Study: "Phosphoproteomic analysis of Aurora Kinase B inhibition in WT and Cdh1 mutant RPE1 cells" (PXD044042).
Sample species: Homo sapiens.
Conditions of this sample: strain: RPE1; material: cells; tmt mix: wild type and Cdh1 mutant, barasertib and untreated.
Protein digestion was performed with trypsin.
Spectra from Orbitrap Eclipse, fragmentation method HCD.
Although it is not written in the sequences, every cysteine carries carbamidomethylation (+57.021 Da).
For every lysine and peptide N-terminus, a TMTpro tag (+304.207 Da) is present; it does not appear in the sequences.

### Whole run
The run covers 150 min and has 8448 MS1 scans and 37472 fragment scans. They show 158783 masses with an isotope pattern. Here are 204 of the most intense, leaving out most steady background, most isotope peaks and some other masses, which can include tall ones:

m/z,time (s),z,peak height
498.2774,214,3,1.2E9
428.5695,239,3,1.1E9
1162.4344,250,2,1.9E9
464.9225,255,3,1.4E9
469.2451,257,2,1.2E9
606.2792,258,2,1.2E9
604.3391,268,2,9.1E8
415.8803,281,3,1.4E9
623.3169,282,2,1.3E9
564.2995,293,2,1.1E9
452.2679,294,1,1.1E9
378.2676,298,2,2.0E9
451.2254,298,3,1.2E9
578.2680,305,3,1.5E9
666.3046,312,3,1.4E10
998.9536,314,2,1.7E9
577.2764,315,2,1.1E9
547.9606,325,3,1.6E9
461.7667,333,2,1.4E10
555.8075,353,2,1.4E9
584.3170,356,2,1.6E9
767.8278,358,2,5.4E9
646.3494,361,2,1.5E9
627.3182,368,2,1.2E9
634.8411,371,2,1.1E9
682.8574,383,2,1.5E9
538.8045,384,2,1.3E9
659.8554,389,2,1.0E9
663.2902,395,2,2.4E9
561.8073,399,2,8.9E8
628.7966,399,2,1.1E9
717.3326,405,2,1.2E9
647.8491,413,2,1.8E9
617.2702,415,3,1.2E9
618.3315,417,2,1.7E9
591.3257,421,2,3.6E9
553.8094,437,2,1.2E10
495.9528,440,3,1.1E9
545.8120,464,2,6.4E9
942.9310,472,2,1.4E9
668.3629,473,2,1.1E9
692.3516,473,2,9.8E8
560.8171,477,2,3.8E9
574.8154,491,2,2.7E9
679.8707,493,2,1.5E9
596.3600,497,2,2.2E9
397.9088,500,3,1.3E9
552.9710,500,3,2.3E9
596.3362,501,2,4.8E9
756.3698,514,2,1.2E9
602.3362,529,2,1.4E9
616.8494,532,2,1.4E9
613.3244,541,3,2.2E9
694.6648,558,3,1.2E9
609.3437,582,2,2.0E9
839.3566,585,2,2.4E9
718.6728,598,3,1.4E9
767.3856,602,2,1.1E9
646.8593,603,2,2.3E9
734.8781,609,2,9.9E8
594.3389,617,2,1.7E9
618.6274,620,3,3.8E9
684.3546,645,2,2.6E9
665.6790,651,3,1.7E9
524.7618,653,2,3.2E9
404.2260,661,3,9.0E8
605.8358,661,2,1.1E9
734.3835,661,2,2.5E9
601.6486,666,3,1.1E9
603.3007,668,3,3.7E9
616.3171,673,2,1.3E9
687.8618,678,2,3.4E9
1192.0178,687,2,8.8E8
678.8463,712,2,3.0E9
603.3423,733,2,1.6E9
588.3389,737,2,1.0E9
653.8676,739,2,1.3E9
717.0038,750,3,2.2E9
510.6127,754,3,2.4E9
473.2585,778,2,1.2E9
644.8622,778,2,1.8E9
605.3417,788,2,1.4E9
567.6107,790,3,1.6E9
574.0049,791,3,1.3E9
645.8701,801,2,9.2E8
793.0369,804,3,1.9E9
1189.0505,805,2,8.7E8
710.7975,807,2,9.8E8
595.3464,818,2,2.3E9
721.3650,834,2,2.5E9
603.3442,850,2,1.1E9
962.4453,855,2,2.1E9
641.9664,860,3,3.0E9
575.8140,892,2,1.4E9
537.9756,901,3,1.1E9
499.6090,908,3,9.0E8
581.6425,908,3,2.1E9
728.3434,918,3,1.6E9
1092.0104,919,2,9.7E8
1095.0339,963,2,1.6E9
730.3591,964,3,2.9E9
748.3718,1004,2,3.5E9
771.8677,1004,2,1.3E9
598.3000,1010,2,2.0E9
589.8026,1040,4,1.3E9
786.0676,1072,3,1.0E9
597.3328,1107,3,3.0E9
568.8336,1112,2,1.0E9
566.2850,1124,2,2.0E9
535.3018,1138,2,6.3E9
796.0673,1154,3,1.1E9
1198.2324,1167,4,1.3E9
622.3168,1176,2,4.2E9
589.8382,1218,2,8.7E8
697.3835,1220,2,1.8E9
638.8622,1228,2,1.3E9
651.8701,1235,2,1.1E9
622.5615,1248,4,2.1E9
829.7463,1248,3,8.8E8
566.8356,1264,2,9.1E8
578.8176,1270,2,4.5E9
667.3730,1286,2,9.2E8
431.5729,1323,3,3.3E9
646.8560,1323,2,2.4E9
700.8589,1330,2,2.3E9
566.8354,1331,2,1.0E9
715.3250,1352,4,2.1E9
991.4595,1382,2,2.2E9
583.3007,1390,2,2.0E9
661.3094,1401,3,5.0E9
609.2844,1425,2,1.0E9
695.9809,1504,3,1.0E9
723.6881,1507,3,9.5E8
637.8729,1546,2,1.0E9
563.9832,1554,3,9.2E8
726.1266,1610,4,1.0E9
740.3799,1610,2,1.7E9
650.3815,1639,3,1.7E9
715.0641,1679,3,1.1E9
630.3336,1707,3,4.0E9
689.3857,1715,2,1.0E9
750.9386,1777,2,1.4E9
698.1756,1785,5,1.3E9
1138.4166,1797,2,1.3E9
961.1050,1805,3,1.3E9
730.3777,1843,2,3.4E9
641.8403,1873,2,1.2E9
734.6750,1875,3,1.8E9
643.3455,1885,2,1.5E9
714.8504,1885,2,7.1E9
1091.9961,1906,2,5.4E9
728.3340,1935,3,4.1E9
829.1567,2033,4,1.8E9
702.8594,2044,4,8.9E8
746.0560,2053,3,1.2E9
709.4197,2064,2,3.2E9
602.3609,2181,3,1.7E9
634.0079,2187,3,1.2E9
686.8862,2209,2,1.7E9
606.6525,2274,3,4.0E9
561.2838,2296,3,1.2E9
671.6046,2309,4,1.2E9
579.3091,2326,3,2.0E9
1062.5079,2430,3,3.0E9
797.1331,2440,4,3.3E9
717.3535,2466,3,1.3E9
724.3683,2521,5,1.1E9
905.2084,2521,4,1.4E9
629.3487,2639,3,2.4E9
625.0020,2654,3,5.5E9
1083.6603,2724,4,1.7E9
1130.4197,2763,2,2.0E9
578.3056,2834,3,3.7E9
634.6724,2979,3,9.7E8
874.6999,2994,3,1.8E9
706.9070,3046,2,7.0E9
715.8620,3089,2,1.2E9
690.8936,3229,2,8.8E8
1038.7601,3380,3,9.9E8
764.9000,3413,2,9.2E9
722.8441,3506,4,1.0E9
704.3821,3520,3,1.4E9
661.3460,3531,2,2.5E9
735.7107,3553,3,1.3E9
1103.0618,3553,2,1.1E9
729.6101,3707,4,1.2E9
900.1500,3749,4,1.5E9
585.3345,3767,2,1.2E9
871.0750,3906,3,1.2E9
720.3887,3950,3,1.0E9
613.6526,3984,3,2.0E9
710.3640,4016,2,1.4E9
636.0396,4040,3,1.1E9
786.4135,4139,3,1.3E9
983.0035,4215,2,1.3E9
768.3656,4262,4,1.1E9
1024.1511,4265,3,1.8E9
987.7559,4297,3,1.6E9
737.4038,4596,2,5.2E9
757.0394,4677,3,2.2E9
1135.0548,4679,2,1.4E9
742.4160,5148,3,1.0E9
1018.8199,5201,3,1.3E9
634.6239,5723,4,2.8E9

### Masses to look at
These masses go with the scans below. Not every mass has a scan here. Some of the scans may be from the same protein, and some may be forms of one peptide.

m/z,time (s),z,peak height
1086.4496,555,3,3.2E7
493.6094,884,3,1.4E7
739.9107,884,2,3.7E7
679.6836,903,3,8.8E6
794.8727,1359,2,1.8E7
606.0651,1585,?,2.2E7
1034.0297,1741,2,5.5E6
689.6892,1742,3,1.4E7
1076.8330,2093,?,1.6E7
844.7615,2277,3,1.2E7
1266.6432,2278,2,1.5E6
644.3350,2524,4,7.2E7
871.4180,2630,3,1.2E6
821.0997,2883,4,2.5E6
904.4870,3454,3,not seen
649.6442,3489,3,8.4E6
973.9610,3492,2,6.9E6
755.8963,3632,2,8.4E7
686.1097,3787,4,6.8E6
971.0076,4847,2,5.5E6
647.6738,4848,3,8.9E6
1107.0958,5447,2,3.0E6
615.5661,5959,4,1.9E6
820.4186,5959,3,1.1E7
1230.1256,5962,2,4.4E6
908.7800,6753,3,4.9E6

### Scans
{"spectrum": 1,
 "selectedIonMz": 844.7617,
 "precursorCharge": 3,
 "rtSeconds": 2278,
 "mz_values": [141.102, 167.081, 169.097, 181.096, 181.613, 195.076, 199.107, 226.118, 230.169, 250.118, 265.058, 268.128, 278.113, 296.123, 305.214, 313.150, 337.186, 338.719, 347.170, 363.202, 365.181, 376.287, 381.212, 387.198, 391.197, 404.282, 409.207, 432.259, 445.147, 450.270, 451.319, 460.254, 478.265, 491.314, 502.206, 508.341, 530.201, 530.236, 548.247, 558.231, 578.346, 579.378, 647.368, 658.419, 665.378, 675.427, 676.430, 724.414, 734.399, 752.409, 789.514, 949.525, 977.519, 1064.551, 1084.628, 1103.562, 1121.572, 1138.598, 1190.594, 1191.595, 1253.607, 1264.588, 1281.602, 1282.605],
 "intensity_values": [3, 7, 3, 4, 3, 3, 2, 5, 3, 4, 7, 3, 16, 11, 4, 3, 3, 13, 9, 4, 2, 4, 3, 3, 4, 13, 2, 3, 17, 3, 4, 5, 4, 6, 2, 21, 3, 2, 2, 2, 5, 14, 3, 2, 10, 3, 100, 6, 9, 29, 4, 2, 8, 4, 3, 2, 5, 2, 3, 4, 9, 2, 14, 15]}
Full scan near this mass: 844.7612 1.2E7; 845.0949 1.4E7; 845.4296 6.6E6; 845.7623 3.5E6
Best hit: VSSSSPQSGCPS[Phospho]PTIPAGK, 90%; VSSSSPQSGCPSPT[Phospho]IPAGK, 10%
Source protein: Putative Polycomb group protein ASXL2 (ASXL2, Q76L83)
Matched peaks for the leading candidate: PA-CO internal 141.102; PA internal 169.097; PT-H2O internal 181.096; PT internal 199.107; PQ internal 226.118; PS[Phospho] internal 265.058; tag ion 305.214; SPQ internal 313.150; y4 2+ 338.719; a1 376.287; b1 404.282; y1 451.319; b2 491.314; y2 508.341; PQSGC internal 530.201; b3 578.346; y3 579.378; b4-H2O 647.368; y4-H2O 658.419; b4 665.378; y4 676.430; a5 724.414; b5-H2O 734.399; b5 752.409; y5 789.514; a7 949.525; b7 977.519; b8 1064.551; b9-H2O 1103.562; b9 1121.572; a10 1253.607; b10-NH3 1264.588; b10 1281.602; b10 iso1 1282.605

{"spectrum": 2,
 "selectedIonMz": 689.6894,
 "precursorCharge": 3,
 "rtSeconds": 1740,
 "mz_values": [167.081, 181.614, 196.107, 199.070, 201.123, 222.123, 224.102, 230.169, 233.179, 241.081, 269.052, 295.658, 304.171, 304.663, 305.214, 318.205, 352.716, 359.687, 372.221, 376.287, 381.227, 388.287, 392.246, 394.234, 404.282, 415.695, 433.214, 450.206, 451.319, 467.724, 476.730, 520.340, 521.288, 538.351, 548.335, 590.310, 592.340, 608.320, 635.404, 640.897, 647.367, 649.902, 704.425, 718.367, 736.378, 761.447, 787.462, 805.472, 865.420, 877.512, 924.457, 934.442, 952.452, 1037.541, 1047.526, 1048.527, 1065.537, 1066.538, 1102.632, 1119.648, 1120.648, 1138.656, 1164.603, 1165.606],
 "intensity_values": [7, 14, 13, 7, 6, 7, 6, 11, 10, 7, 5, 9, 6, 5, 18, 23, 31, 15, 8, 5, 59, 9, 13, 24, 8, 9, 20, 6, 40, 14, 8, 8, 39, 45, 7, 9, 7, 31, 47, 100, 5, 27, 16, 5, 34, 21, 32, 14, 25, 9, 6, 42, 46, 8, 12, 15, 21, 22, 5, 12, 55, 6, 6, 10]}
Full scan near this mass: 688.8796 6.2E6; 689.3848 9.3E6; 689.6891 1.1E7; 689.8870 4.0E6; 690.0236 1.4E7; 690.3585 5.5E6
Best hit: SESQESLVTS[Phospho]PSK, 99%
Source protein: Putative Polycomb group protein ASXL2 (ASXL2, Q76L83)
Matched peaks: SL internal 201.123; TS[Phospho] internal 269.052; tag ion 305.214; y3 2+ 318.205; y4-H3PO4 2+ 352.716; b1 392.246; y1 451.319; y2-H2O 520.340; b2 521.288; y2 538.351; b3-H2O 590.310; b3 608.320; y3 635.404; y4-H3PO4 704.425; b4-H2O 718.367; b4 736.378; y5-H3PO4 805.472; b5 865.420; a6 924.457; b6-H2O 934.442; b6 952.452; a7 1037.541; b7-H2O 1047.526; b7-H2O iso1 1048.527; b7 1065.537; b7 iso1 1066.538; b8 1164.603

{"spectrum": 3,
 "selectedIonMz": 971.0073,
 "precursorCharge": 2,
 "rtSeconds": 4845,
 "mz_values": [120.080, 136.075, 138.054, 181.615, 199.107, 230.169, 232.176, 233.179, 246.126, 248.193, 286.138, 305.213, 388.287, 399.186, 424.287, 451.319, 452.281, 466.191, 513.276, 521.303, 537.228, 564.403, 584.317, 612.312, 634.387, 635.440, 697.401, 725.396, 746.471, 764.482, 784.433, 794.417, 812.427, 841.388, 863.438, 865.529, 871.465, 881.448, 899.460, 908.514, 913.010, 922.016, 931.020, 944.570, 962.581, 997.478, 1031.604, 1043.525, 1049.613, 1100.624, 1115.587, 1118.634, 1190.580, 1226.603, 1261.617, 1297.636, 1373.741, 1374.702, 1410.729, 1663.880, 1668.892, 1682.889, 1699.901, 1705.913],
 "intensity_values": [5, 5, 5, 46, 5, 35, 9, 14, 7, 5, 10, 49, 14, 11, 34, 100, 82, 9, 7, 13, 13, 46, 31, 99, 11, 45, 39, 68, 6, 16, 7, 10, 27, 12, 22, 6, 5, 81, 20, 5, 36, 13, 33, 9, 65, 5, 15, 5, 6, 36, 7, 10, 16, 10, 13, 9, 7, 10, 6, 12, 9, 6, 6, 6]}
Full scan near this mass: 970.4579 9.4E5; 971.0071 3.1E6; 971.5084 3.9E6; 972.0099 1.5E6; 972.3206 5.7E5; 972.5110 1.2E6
Best hit: FCLSS[Phospho]PTEALK, 98%
Source protein: Putative Polycomb group protein ASXL2 (ASXL2, Q76L83)
Matched peaks: imm(F) 120.080; PT internal 199.107; tag ion 305.213; PTEA internal 399.186; a1 424.287; y1 451.319; b1 452.281; y2 564.403; a2 584.317; b2 612.312; y3 635.440; a3 697.401; b3 725.396; y4-H2O 746.471; y4 764.482; a4 784.433; b4-H2O 794.417; b4 812.427; y5 865.529; b5-H3PO4 881.448; prec-H3PO4 2+ 922.016; y6-H2O 944.570; y6 962.581; y7-H3PO4 1031.604; y8-H3PO4 1118.634

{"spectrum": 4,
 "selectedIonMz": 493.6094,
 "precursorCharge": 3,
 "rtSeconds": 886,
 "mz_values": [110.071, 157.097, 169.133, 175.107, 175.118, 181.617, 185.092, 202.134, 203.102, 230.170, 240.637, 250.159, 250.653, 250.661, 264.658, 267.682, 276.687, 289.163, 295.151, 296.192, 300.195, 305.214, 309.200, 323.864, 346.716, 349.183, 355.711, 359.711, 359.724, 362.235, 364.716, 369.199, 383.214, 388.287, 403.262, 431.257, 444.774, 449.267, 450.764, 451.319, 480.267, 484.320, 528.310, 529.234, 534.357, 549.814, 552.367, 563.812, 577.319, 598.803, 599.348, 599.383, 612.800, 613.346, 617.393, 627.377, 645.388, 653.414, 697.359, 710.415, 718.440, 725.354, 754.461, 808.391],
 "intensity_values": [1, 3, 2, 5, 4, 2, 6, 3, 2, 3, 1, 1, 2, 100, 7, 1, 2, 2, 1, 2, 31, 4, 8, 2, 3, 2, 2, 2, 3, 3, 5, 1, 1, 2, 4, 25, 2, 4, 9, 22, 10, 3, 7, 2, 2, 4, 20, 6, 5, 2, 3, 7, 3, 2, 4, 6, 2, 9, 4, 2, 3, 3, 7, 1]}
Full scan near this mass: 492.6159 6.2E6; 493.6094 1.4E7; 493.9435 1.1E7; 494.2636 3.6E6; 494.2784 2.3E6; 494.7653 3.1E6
Best hit: GS[Phospho]PVTTTK, 99%
Source protein: G protein-regulated inducer of neurite outgrowth 1 (GPRIN1, Q7Z2K8)
Matched peaks: y2-H2O 2+ 267.682; y2 2+ 276.687; tag ion 305.214; b1 362.235; b2-H3PO4 431.257; y1 451.319; b3-H3PO4 528.310; b2 529.234; y2-H2O 534.357; y2 552.367; b4-H3PO4 627.377; y3 653.414; a4 697.359; b4 725.354; y4 754.461; b5-H2O 808.391

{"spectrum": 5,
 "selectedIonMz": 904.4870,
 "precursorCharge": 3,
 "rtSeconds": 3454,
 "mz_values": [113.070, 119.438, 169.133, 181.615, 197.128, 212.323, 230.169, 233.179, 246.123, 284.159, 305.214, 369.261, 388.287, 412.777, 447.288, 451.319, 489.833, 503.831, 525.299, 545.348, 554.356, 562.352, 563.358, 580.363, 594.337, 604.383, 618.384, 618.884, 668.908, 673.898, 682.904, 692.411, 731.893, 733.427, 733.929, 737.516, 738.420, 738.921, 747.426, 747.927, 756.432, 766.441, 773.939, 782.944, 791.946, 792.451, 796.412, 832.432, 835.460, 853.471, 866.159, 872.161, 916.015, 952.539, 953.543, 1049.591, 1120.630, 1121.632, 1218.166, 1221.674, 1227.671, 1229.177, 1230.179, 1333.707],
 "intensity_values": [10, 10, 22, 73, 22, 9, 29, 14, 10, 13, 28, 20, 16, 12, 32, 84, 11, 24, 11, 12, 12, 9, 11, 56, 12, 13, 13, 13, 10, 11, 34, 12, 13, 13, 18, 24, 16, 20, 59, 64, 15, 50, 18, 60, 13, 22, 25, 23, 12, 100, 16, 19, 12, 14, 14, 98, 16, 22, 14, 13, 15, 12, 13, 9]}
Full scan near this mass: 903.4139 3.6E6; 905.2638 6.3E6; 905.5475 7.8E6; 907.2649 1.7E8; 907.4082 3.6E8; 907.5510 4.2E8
Best hit: KSS[Phospho]LTQEEAPVSWEK, 95%
Source protein: Putative Polycomb group protein ASXL2 (ASXL2, Q76L83)
Matched peaks: PV-CO internal 169.133; PV internal 197.128; PVS internal 284.159; tag ion 305.214; b1 2+ 369.261; b2 2+ 412.777; b3-H3PO4 2+ 447.288; y1 451.319; b4-H3PO4 2+ 503.831; y6 2+ 525.299; b5-H3PO4 2+ 554.356; y2-H2O 562.352; y2 580.363; b5-H2O 2+ 594.337; b6-H3PO4 2+ 618.384; b6-H3PO4 2+ iso1 618.884; b7-H3PO4 2+ 682.904; b7 2+ 731.893; b1 737.516; b8-H3PO4 2+ 747.426; b8-H3PO4 2+ iso1 747.927; y3 766.441; b9-H3PO4 2+ 782.944; b8 2+ 796.412; y4-H2O 835.460; y4 853.471; y5 952.539; y5 iso1 953.543; y6 1049.591; y7 1120.630; y7 iso1 1121.632

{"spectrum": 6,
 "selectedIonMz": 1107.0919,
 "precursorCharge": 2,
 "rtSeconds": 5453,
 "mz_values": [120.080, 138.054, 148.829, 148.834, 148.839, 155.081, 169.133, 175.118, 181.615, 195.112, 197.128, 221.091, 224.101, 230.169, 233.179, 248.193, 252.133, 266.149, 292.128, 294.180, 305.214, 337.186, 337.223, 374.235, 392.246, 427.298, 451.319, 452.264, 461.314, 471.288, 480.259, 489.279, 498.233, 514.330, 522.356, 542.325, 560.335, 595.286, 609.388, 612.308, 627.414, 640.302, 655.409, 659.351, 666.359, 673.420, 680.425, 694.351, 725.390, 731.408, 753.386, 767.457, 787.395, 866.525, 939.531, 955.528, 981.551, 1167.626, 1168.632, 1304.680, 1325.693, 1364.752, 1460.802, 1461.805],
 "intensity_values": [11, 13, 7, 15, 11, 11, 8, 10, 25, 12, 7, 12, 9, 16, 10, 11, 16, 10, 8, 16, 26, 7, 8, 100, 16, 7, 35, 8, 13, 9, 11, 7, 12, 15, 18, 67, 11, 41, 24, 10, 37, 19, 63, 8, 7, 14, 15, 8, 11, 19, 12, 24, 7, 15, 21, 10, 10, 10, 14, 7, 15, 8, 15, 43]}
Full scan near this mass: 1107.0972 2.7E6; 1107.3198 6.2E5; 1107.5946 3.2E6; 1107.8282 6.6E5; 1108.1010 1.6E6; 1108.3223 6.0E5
Best hit: S[Phospho]PALPPVWDVSASAK, 90%
Source protein: Homeobox protein DLX-6 (DLX6, P56179)
Matched peaks: PPV internal 294.180; tag ion 305.214; y1 451.319; b2-H3PO4 471.288; PPVW internal 480.259; PVWD internal 498.233; y2 522.356; b3-H3PO4 542.325; PPVWD internal 595.286; y3 609.388; a3 612.308; b3 640.302; b4-H3PO4 655.409; y4 680.425; PPVWDV internal 694.351; a4 725.390; b4 753.386; y5 767.457; y6 866.525; y7 981.551; y8 1167.626; y8 iso1 1168.632; y11 1460.802

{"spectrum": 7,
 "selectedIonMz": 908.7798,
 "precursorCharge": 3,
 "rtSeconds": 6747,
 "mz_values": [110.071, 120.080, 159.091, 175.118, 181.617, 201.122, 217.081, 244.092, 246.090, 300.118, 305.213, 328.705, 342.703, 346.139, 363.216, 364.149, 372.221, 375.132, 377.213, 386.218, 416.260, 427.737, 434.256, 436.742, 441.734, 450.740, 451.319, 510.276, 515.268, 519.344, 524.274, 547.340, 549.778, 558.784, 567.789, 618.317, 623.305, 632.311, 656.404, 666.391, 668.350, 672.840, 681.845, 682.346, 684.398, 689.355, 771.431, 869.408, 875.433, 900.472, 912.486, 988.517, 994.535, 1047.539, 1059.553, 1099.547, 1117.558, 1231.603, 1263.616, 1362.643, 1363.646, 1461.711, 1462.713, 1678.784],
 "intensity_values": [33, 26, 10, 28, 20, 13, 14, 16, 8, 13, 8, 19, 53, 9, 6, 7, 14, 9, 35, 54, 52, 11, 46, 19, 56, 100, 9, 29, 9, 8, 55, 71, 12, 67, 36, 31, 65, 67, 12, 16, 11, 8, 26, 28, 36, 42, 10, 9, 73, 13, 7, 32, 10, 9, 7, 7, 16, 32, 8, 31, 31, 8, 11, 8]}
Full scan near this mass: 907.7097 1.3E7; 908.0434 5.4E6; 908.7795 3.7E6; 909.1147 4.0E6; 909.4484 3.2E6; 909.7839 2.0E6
Best hit: ELHSEFSEVMNEIWASDQIR, 99%
Source protein: Trifunctional enzyme subunit alpha, mitochondrial (HADHA, P40939)
Matched peaks: imm(H) 110.071; imm(F) 120.080; imm(W) 159.091; y1 175.118; SE internal 217.081; NE internal 244.092; MN internal 246.090; tag ion 305.213; b3 2+ 342.703; SEF-H2O internal 346.139; SEF internal 364.149; MNE internal 375.132; b4-H2O 2+ 377.213; b4 2+ 386.218; y3 416.260; b1 434.256; b5-H2O 2+ 441.734; b5 2+ 450.740; b6-H2O 2+ 515.268; a2 519.344; b6 2+ 524.274; b2 547.340; b7-H2O 2+ 558.784; b7 2+ 567.789; y5 618.317; b8-H2O 2+ 623.305; b8 2+ 632.311; a3 656.404; b3-H2O 666.391; b9-H2O 2+ 672.840; b9 2+ 681.845; b9 2+ iso1 682.346; b3 684.398; y6 689.355; b4 771.431; y7 875.433; b5 900.472; y8 988.517; b6 1047.539; y9-H2O 1099.547; y9 1117.558; y10 1231.603; b8 1263.616; y11 1362.643; y11 iso1 1363.646; y12 1461.711; y12 iso1 1462.713

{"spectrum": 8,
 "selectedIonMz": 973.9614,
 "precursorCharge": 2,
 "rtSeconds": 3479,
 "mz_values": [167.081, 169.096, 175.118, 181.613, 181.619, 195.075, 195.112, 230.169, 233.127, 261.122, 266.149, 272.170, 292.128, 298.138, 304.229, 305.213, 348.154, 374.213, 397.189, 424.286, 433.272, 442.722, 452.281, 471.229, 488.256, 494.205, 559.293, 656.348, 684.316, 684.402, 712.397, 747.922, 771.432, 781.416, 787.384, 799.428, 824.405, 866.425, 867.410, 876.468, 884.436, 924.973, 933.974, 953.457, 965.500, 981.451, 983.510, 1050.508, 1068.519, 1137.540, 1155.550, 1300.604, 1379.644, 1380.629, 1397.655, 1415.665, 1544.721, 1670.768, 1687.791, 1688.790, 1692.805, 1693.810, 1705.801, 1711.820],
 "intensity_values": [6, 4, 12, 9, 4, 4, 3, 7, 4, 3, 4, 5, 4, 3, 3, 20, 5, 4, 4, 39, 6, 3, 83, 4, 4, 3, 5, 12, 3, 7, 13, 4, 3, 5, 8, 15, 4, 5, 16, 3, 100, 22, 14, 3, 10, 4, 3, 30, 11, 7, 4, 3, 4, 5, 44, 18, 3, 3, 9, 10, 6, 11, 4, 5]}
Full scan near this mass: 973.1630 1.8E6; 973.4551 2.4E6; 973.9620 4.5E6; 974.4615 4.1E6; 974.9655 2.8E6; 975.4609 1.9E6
Best hit: FPYSPS[Phospho]PPMANGAAR, 98%
Source protein: Transcription factor GATA-6 (GATA6, Q92908)
Matched peaks: y1 175.118; PP internal 195.112; PY-CO internal 233.127; PY internal 261.122; tag ion 305.213; PYS internal 348.154; y4 374.213; PPMA internal 397.189; a1 424.286; y9 2+ 442.722; b1 452.281; y5-NH3 471.229; y5 488.256; y6 559.293; a3 684.402; b3 712.397; a4 771.432; b4-H2O 781.416; y8 787.384; b4 799.428; y9-NH3 867.410; y9 884.436; prec-H3PO4 2+ 924.973; y10-H3PO4 953.457; b6-H3PO4 965.500; y11-H3PO4 1050.508; y12-H3PO4 1137.540; y13-H3PO4 1300.604; y14-H3PO4 1397.655

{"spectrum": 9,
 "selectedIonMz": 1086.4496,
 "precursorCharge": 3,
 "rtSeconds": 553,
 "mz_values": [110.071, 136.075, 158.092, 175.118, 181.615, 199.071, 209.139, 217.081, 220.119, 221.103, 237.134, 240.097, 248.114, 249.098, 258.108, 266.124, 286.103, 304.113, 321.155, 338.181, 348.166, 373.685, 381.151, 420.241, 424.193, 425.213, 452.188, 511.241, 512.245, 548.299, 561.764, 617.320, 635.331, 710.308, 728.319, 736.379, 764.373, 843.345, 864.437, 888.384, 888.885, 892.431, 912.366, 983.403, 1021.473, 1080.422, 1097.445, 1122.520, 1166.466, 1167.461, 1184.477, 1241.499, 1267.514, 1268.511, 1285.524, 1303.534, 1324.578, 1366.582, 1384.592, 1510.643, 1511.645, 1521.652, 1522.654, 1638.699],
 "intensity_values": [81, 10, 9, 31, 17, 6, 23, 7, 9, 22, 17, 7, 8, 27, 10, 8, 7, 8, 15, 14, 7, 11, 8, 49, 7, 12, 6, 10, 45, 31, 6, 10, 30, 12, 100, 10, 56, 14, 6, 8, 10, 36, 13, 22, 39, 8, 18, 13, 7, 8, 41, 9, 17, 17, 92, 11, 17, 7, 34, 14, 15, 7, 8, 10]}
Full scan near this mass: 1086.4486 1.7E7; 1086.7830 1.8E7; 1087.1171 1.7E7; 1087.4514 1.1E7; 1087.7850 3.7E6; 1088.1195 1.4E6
Best hit: DQSEQETSDADQHVTSNAS[Phospho]DSESSYR, 98%
Source protein: Isoform 2 of Disks large homolog 1 (DLG1, Q12959-2)
Matched peaks: imm(H) 110.071; imm(Y) 136.075; y1-NH3 158.092; y1 175.118; SE-H2O internal 199.071; HV-CO internal 209.139; SE internal 217.081; HV internal 237.134; EQ-H2O internal 240.097; y4-NH3 2+ 248.114; EQ internal 258.108; QH internal 266.124; TSD-H2O internal 286.103; TSD internal 304.113; y2-NH3 321.155; y2 338.181; DQH internal 381.151; b1 420.241; y3 425.213; ADQH internal 452.188; y4 512.245; b2 548.299; b3-H2O 617.320; b3 635.331; y6-H2O 710.308; y6 728.319; a4 736.379; b4 764.373; y7 843.345; a5 864.437; b13 2+ 888.384; b13 2+ iso1 888.885; b5 892.431; y8-H3PO4 912.366; y9-H3PO4 983.403; b6 1021.473; y10-H3PO4 1097.445; b7 1122.520; y11-H3PO4 1184.477; y12-H3PO4 1285.524; b9 1324.578; y13-H3PO4 1384.592; b11 1510.643; b11 iso1 1511.645; y14-H3PO4 1521.652; y14-H3PO4 iso1 1522.654; b12 1638.699

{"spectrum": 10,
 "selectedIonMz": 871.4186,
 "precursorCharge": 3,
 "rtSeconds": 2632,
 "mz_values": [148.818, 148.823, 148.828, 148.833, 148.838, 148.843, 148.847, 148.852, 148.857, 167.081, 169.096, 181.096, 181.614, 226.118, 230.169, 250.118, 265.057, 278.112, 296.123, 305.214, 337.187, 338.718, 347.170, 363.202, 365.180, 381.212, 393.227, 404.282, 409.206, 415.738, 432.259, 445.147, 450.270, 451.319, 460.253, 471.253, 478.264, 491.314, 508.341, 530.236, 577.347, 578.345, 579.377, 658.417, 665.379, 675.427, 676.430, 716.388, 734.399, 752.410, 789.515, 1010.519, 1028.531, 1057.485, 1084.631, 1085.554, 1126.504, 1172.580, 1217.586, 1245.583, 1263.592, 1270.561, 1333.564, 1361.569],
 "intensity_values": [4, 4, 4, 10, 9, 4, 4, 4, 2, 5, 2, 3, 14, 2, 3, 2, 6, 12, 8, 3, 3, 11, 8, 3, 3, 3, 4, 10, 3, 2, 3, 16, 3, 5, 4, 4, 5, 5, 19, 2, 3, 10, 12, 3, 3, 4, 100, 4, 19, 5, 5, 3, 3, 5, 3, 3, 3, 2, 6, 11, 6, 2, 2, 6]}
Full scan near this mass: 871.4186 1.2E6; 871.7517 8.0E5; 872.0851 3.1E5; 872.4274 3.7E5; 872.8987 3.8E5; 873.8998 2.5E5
Against scan 1, the neutral mass is about 79.97 Da heavier. Shared peaks include that scan's b3, b4, y1, y2, y3, y4, y4 2+ and y5. Shifted by that mass: that scan's b7 to 1057.485, b10 to 1361.569.
Best hit: VSSSS[Phospho]PQSGCPS[Phospho]PTIPAGK, 80%; VSSSSPQS[Phospho]GCPS[Phospho]PTIPAGK, 15%
Source protein: Putative Polycomb group protein ASXL2 (ASXL2, Q76L83)
Matched peaks for the leading candidate: PA internal 169.096; PQ internal 226.118; S[Phospho]P internal 265.057; tag ion 305.214; y4 2+ 338.718; b1 404.282; y1 451.319; b2 491.314; y2 508.341; y9-H3PO4 2+ 577.347; b3 578.345; y3 579.377; y4-H2O 658.417; b4 665.379; y4 676.430; b5-H3PO4 734.399; y5 789.515; b7 1057.485; b8-H2O 1126.504; b10-H3PO4 1263.592; b10 1361.569

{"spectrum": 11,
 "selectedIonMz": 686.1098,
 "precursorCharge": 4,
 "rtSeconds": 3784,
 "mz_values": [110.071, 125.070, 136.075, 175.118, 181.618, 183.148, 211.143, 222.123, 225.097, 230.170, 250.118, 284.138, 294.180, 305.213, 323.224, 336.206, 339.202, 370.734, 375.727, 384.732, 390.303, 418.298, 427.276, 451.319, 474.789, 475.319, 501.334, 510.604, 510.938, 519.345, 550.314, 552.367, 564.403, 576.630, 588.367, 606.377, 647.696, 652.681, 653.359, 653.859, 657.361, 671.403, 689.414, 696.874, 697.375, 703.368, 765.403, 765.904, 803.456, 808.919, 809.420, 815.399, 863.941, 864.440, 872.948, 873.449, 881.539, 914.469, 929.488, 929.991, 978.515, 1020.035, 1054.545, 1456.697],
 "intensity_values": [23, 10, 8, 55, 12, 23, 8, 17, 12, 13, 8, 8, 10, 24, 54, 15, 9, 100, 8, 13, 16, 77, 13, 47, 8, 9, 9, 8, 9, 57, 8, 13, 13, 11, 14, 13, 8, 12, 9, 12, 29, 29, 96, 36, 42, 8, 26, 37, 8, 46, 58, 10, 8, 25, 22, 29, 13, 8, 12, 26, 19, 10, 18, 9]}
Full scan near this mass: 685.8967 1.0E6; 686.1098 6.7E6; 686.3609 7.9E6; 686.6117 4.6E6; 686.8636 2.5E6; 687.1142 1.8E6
Best hit: unknown

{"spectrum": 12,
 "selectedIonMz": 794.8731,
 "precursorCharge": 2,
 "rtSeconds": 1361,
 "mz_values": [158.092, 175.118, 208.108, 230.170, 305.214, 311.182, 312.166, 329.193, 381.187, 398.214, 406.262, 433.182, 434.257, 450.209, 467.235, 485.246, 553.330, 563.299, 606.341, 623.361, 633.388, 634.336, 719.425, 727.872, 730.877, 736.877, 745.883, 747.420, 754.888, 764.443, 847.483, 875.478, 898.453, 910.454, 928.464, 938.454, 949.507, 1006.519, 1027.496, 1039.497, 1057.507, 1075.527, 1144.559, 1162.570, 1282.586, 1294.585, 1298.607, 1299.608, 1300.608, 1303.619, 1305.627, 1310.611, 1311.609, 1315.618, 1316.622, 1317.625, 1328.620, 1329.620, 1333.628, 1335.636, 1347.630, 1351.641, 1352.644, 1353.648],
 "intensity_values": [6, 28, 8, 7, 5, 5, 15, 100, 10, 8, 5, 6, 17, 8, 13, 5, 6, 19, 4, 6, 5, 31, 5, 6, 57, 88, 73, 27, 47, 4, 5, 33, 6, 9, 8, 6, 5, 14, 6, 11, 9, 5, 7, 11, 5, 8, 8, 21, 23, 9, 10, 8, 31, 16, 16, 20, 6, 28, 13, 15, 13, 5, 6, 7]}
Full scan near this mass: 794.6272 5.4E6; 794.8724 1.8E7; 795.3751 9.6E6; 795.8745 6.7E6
Best hit: EEALQMSS[Phospho]PGR, 95%
Source protein: Putative Polycomb group protein ASXL2 (ASXL2, Q76L83)
Matched peaks: y1-NH3 158.092; y1 175.118; tag ion 305.214; y3-H2O 311.182; y3-NH3 312.166; y3 329.193; y4-H3PO4 398.214; a1 406.262; b1 434.257; y5-H3PO4 485.246; b2 563.299; a3 606.341; b3 634.336; a4 719.425; prec-H3PO4 2+ 745.883; b4 747.420; a5 847.483; b5 875.478; y9-H3PO4 928.464; b6 1006.519; y10-H3PO4 1057.507; b8-H3PO4 1162.570

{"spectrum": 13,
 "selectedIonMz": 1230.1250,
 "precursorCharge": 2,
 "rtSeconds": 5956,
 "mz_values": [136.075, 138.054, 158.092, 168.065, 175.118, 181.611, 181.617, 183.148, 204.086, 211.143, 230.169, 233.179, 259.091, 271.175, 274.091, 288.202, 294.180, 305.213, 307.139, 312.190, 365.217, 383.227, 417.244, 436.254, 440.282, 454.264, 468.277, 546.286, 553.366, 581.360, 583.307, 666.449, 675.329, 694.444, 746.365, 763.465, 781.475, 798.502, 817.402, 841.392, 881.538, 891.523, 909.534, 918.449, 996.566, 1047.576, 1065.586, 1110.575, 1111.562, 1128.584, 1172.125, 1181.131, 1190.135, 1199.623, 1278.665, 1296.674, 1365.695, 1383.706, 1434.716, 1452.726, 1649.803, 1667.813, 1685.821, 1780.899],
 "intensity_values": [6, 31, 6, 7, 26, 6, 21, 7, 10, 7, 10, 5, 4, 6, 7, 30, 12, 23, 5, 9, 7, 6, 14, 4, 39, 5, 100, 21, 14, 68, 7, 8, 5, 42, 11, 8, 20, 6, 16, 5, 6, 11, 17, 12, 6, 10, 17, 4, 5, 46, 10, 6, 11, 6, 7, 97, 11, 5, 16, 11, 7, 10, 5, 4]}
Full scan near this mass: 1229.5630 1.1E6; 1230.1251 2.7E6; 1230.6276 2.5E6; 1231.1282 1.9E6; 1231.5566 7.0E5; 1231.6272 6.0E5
Best hit: YLLSQSS[Phospho]PAPLTAAEEELR, 95%
Source protein: Twinfilin-1 (TWF1, Q12792)
Matched peaks: imm(Y) 136.075; y1-NH3 158.092; y1 175.118; PL-CO internal 183.148; PL internal 211.143; EE internal 259.091; y2-NH3 271.175; y2 288.202; PLT-H2O internal 294.180; tag ion 305.213; PLT internal 312.190; APLT internal 383.227; y3 417.244; a1 440.282; PLTAA internal 454.264; b1 468.277; y4 546.286; a2 553.366; b2 581.360; PLTAAE internal 583.307; a3 666.449; y5 675.329; b3 694.444; y6 746.365; b4-H2O 763.465; b4 781.475; y7 817.402; a5 881.538; b5-H2O 891.523; b5 909.534; y8 918.449; b6 996.566; b7-H3PO4 1065.586; y10-H2O 1110.575; y10-NH3 1111.562; y10 1128.584; prec-H3PO4 2+ 1181.131; y11 1199.623; y12-H2O 1278.665; y12 1296.674; y13-H3PO4 1365.695; y14-H3PO4 1452.726; y16-H3PO4 1667.813; y17-H3PO4 1780.899

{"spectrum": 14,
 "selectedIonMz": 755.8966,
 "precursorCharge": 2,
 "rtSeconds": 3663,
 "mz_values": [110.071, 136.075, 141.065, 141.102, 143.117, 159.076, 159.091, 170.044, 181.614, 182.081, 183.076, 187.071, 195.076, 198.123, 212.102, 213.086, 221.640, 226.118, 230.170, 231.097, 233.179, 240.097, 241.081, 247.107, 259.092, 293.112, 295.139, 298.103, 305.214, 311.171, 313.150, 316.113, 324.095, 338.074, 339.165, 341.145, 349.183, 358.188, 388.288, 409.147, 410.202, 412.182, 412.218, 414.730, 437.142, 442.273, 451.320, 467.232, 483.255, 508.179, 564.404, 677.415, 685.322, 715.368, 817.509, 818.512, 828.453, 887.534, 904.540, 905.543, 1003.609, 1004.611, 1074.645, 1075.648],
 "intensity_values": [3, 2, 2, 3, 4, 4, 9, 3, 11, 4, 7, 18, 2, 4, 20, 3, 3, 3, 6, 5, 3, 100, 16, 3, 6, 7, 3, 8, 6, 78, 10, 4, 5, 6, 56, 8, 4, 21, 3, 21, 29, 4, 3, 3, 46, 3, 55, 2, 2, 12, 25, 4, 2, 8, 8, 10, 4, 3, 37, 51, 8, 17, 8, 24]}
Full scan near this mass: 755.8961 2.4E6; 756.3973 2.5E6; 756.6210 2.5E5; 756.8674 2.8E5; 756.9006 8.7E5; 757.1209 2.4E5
Best hit: unassigned

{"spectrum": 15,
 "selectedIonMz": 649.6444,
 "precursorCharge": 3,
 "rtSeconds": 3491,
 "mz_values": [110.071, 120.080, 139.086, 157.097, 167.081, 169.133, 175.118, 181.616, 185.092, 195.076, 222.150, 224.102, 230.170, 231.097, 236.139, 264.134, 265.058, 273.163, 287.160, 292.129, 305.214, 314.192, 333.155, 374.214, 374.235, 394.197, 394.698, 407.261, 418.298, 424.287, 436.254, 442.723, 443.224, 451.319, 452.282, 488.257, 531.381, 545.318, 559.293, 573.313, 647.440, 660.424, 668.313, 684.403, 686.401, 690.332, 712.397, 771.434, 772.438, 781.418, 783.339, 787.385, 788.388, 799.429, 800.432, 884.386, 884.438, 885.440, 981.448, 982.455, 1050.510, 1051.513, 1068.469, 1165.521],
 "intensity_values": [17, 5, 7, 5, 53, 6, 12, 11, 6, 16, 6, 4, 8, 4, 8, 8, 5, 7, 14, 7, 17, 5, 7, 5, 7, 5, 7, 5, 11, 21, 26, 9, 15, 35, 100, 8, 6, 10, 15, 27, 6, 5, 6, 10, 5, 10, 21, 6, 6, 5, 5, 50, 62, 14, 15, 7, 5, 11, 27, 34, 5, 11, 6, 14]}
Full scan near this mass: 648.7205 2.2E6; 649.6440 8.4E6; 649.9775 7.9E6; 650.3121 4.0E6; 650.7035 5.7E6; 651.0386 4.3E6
Same neutral mass as scan 8, at another charge and at about the same time. The peaks in common include that scan's b4, y1, y4, y5, y6, y8, y9 and y9 2+.
Best hit: FPYSPS[Phospho]PPMANGAAR, 95%
Source protein: Transcription factor GATA-6 (GATA6, Q92908)
Matched peaks: imm(F) 120.080; y1 175.118; tag ion 305.214; y4 374.214; y8 2+ 394.197; a1 424.287; y9 2+ 442.723; b1 452.282; y5 488.257; y6 559.293; a3 684.403; y7 690.332; b3 712.397; a4 771.434; b4-H2O 781.418; y8 787.385; b4 799.429; b4 iso1 800.432; y9 884.438; y11-H3PO4 1050.510

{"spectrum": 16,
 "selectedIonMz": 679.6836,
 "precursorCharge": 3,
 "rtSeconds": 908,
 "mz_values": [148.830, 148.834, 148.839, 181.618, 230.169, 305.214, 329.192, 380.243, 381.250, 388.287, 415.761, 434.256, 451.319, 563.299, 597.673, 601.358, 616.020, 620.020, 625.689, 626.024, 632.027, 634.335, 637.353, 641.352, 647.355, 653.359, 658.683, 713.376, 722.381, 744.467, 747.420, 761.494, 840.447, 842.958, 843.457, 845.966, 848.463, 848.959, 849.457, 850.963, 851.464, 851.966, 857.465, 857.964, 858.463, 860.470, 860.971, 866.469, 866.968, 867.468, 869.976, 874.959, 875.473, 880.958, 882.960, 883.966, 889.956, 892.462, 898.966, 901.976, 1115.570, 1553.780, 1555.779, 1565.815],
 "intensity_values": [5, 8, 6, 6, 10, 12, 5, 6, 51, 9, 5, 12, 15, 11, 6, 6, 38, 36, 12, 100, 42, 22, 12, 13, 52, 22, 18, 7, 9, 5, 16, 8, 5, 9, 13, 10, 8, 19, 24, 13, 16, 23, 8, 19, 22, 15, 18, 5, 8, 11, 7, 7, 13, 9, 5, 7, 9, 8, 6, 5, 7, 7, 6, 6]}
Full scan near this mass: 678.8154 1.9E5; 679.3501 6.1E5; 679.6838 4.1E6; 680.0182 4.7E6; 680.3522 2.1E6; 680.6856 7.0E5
Compared with scan 12, the neutral mass is about 448.30 Da heavier. The peaks in common include scan 12's b1, b2, b3, b4 and b5.
Best hit: EEALQM[Oxidation]SS[Phospho]PGRK, 95%
Source protein: Putative Polycomb group protein ASXL2 (ASXL2, Q76L83)
Matched peaks: tag ion 305.214; y4 2+ 381.250; y5-H3PO4 2+ 415.761; b1 434.256; y1 451.319; b2 563.299; b3 634.335; y9-H3PO4 2+ 653.359; y4-NH3 744.467; b4 747.420; y4 761.494; b5-H2O 857.465; b5 875.473

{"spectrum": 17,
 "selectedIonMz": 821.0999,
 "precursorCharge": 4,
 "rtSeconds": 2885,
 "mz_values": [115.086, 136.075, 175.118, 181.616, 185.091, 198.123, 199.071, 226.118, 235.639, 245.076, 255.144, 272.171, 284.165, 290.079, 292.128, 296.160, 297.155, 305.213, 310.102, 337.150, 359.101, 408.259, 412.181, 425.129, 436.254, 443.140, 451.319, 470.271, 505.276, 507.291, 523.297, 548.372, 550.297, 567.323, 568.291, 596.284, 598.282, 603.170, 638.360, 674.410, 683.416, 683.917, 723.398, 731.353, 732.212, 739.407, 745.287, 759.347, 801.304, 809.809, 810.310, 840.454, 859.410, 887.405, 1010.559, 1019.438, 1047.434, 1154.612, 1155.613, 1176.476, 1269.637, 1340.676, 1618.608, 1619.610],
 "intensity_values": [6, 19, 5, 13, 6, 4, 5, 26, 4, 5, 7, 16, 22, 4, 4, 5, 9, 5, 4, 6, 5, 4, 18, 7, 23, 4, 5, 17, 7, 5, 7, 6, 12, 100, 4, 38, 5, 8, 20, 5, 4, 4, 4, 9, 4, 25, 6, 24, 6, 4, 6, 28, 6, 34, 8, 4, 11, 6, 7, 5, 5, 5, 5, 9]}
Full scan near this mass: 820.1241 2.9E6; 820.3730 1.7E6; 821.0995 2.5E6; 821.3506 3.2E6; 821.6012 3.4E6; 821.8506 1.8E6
Best hit: MCYQCES[Phospho]EDEPQADGSGLTTAPPTPR, 99%
Source protein: Vezatin (VEZT, Q9HBM0)
Matched peaks: imm(Y) 136.075; y1 175.118; PQ-CO internal 198.123; PQ internal 226.118; y4 2+ 235.639; ED internal 245.076; y2-NH3 255.144; y2 272.171; y5 2+ 284.165; CE internal 290.079; YQ internal 292.128; PPT internal 296.160; PQA internal 297.155; tag ion 305.213; a1 408.259; PQAD internal 412.181; b1 436.254; y4 470.271; y5-NH3 550.297; y5 567.323; a2 568.291; b2 596.284; y6 638.360; a3 731.353; y7 739.407; b3 759.347; y8 840.454; a4 859.410; b4 887.405; y10 1010.559; a5 1019.438; b5 1047.434; y12 1154.612; y12 iso1 1155.613; b6 1176.476; y13 1269.637; y14 1340.676; b10-H3PO4 1618.608; b10-H3PO4 iso1 1619.610

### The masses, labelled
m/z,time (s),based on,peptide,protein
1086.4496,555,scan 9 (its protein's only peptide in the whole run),DQSEQETSDADQHVTSNAS[Phospho]DSESSYR,DLG1 (rests on one peptide)
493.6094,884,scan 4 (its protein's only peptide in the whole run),GS[Phospho]PVTTTK,GPRIN1 (rests on one peptide)
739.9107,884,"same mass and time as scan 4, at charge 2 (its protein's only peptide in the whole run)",GS[Phospho]PVTTTK,GPRIN1 (rests on one peptide)
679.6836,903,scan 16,EEALQM[Oxidation]SS[Phospho]PGRK,ASXL2
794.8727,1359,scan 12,EEALQMSS[Phospho]PGR,ASXL2
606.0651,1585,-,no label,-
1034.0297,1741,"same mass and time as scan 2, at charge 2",SESQESLVTS[Phospho]PSK,ASXL2
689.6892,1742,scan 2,SESQESLVTS[Phospho]PSK,ASXL2
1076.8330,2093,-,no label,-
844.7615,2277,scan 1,VSSSSPQSGCPS[Phospho]PTIPAGK (site uncertain),ASXL2
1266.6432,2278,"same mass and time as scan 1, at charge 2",VSSSSPQSGCPS[Phospho]PTIPAGK (site uncertain),ASXL2
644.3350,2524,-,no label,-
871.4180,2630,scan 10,VSSSS[Phospho]PQSGCPS[Phospho]PTIPAGK (site uncertain),ASXL2
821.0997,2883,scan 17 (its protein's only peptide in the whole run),MCYQCES[Phospho]EDEPQADGSGLTTAPPTPR,VEZT (rests on one peptide)
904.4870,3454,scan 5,KSS[Phospho]LTQEEAPVSWEK,ASXL2
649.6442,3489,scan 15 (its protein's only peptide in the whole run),FPYSPS[Phospho]PPMANGAAR,GATA6 (rests on one peptide)
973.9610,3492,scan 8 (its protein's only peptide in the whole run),FPYSPS[Phospho]PPMANGAAR,GATA6 (rests on one peptide)
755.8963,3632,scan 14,no label,-
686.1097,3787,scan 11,no label,-
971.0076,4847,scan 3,FCLSS[Phospho]PTEALK,ASXL2
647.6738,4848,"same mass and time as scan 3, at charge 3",FCLSS[Phospho]PTEALK,ASXL2
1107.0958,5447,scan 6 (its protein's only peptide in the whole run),S[Phospho]PALPPVWDVSASAK,DLX6 (rests on one peptide)
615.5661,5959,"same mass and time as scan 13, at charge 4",YLLSQSS[Phospho]PAPLTAAEEELR,TWF1
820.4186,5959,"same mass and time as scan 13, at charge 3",YLLSQSS[Phospho]PAPLTAAEEELR,TWF1
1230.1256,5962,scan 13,YLLSQSS[Phospho]PAPLTAAEEELR,TWF1
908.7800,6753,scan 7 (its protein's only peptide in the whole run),ELHSEFSEVMNEIWASDQIR,HADHA (rests on one peptide)

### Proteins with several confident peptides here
- Scans 1, 2, 3, 5, 10, 12 and 16: 6 peptides of Putative Polycomb group protein ASXL2 (ASXL2, Q76L83). These scans cover residues 135-153, 433-444, 515-527, 569-583 and 1150-1160 of its 1435 residues.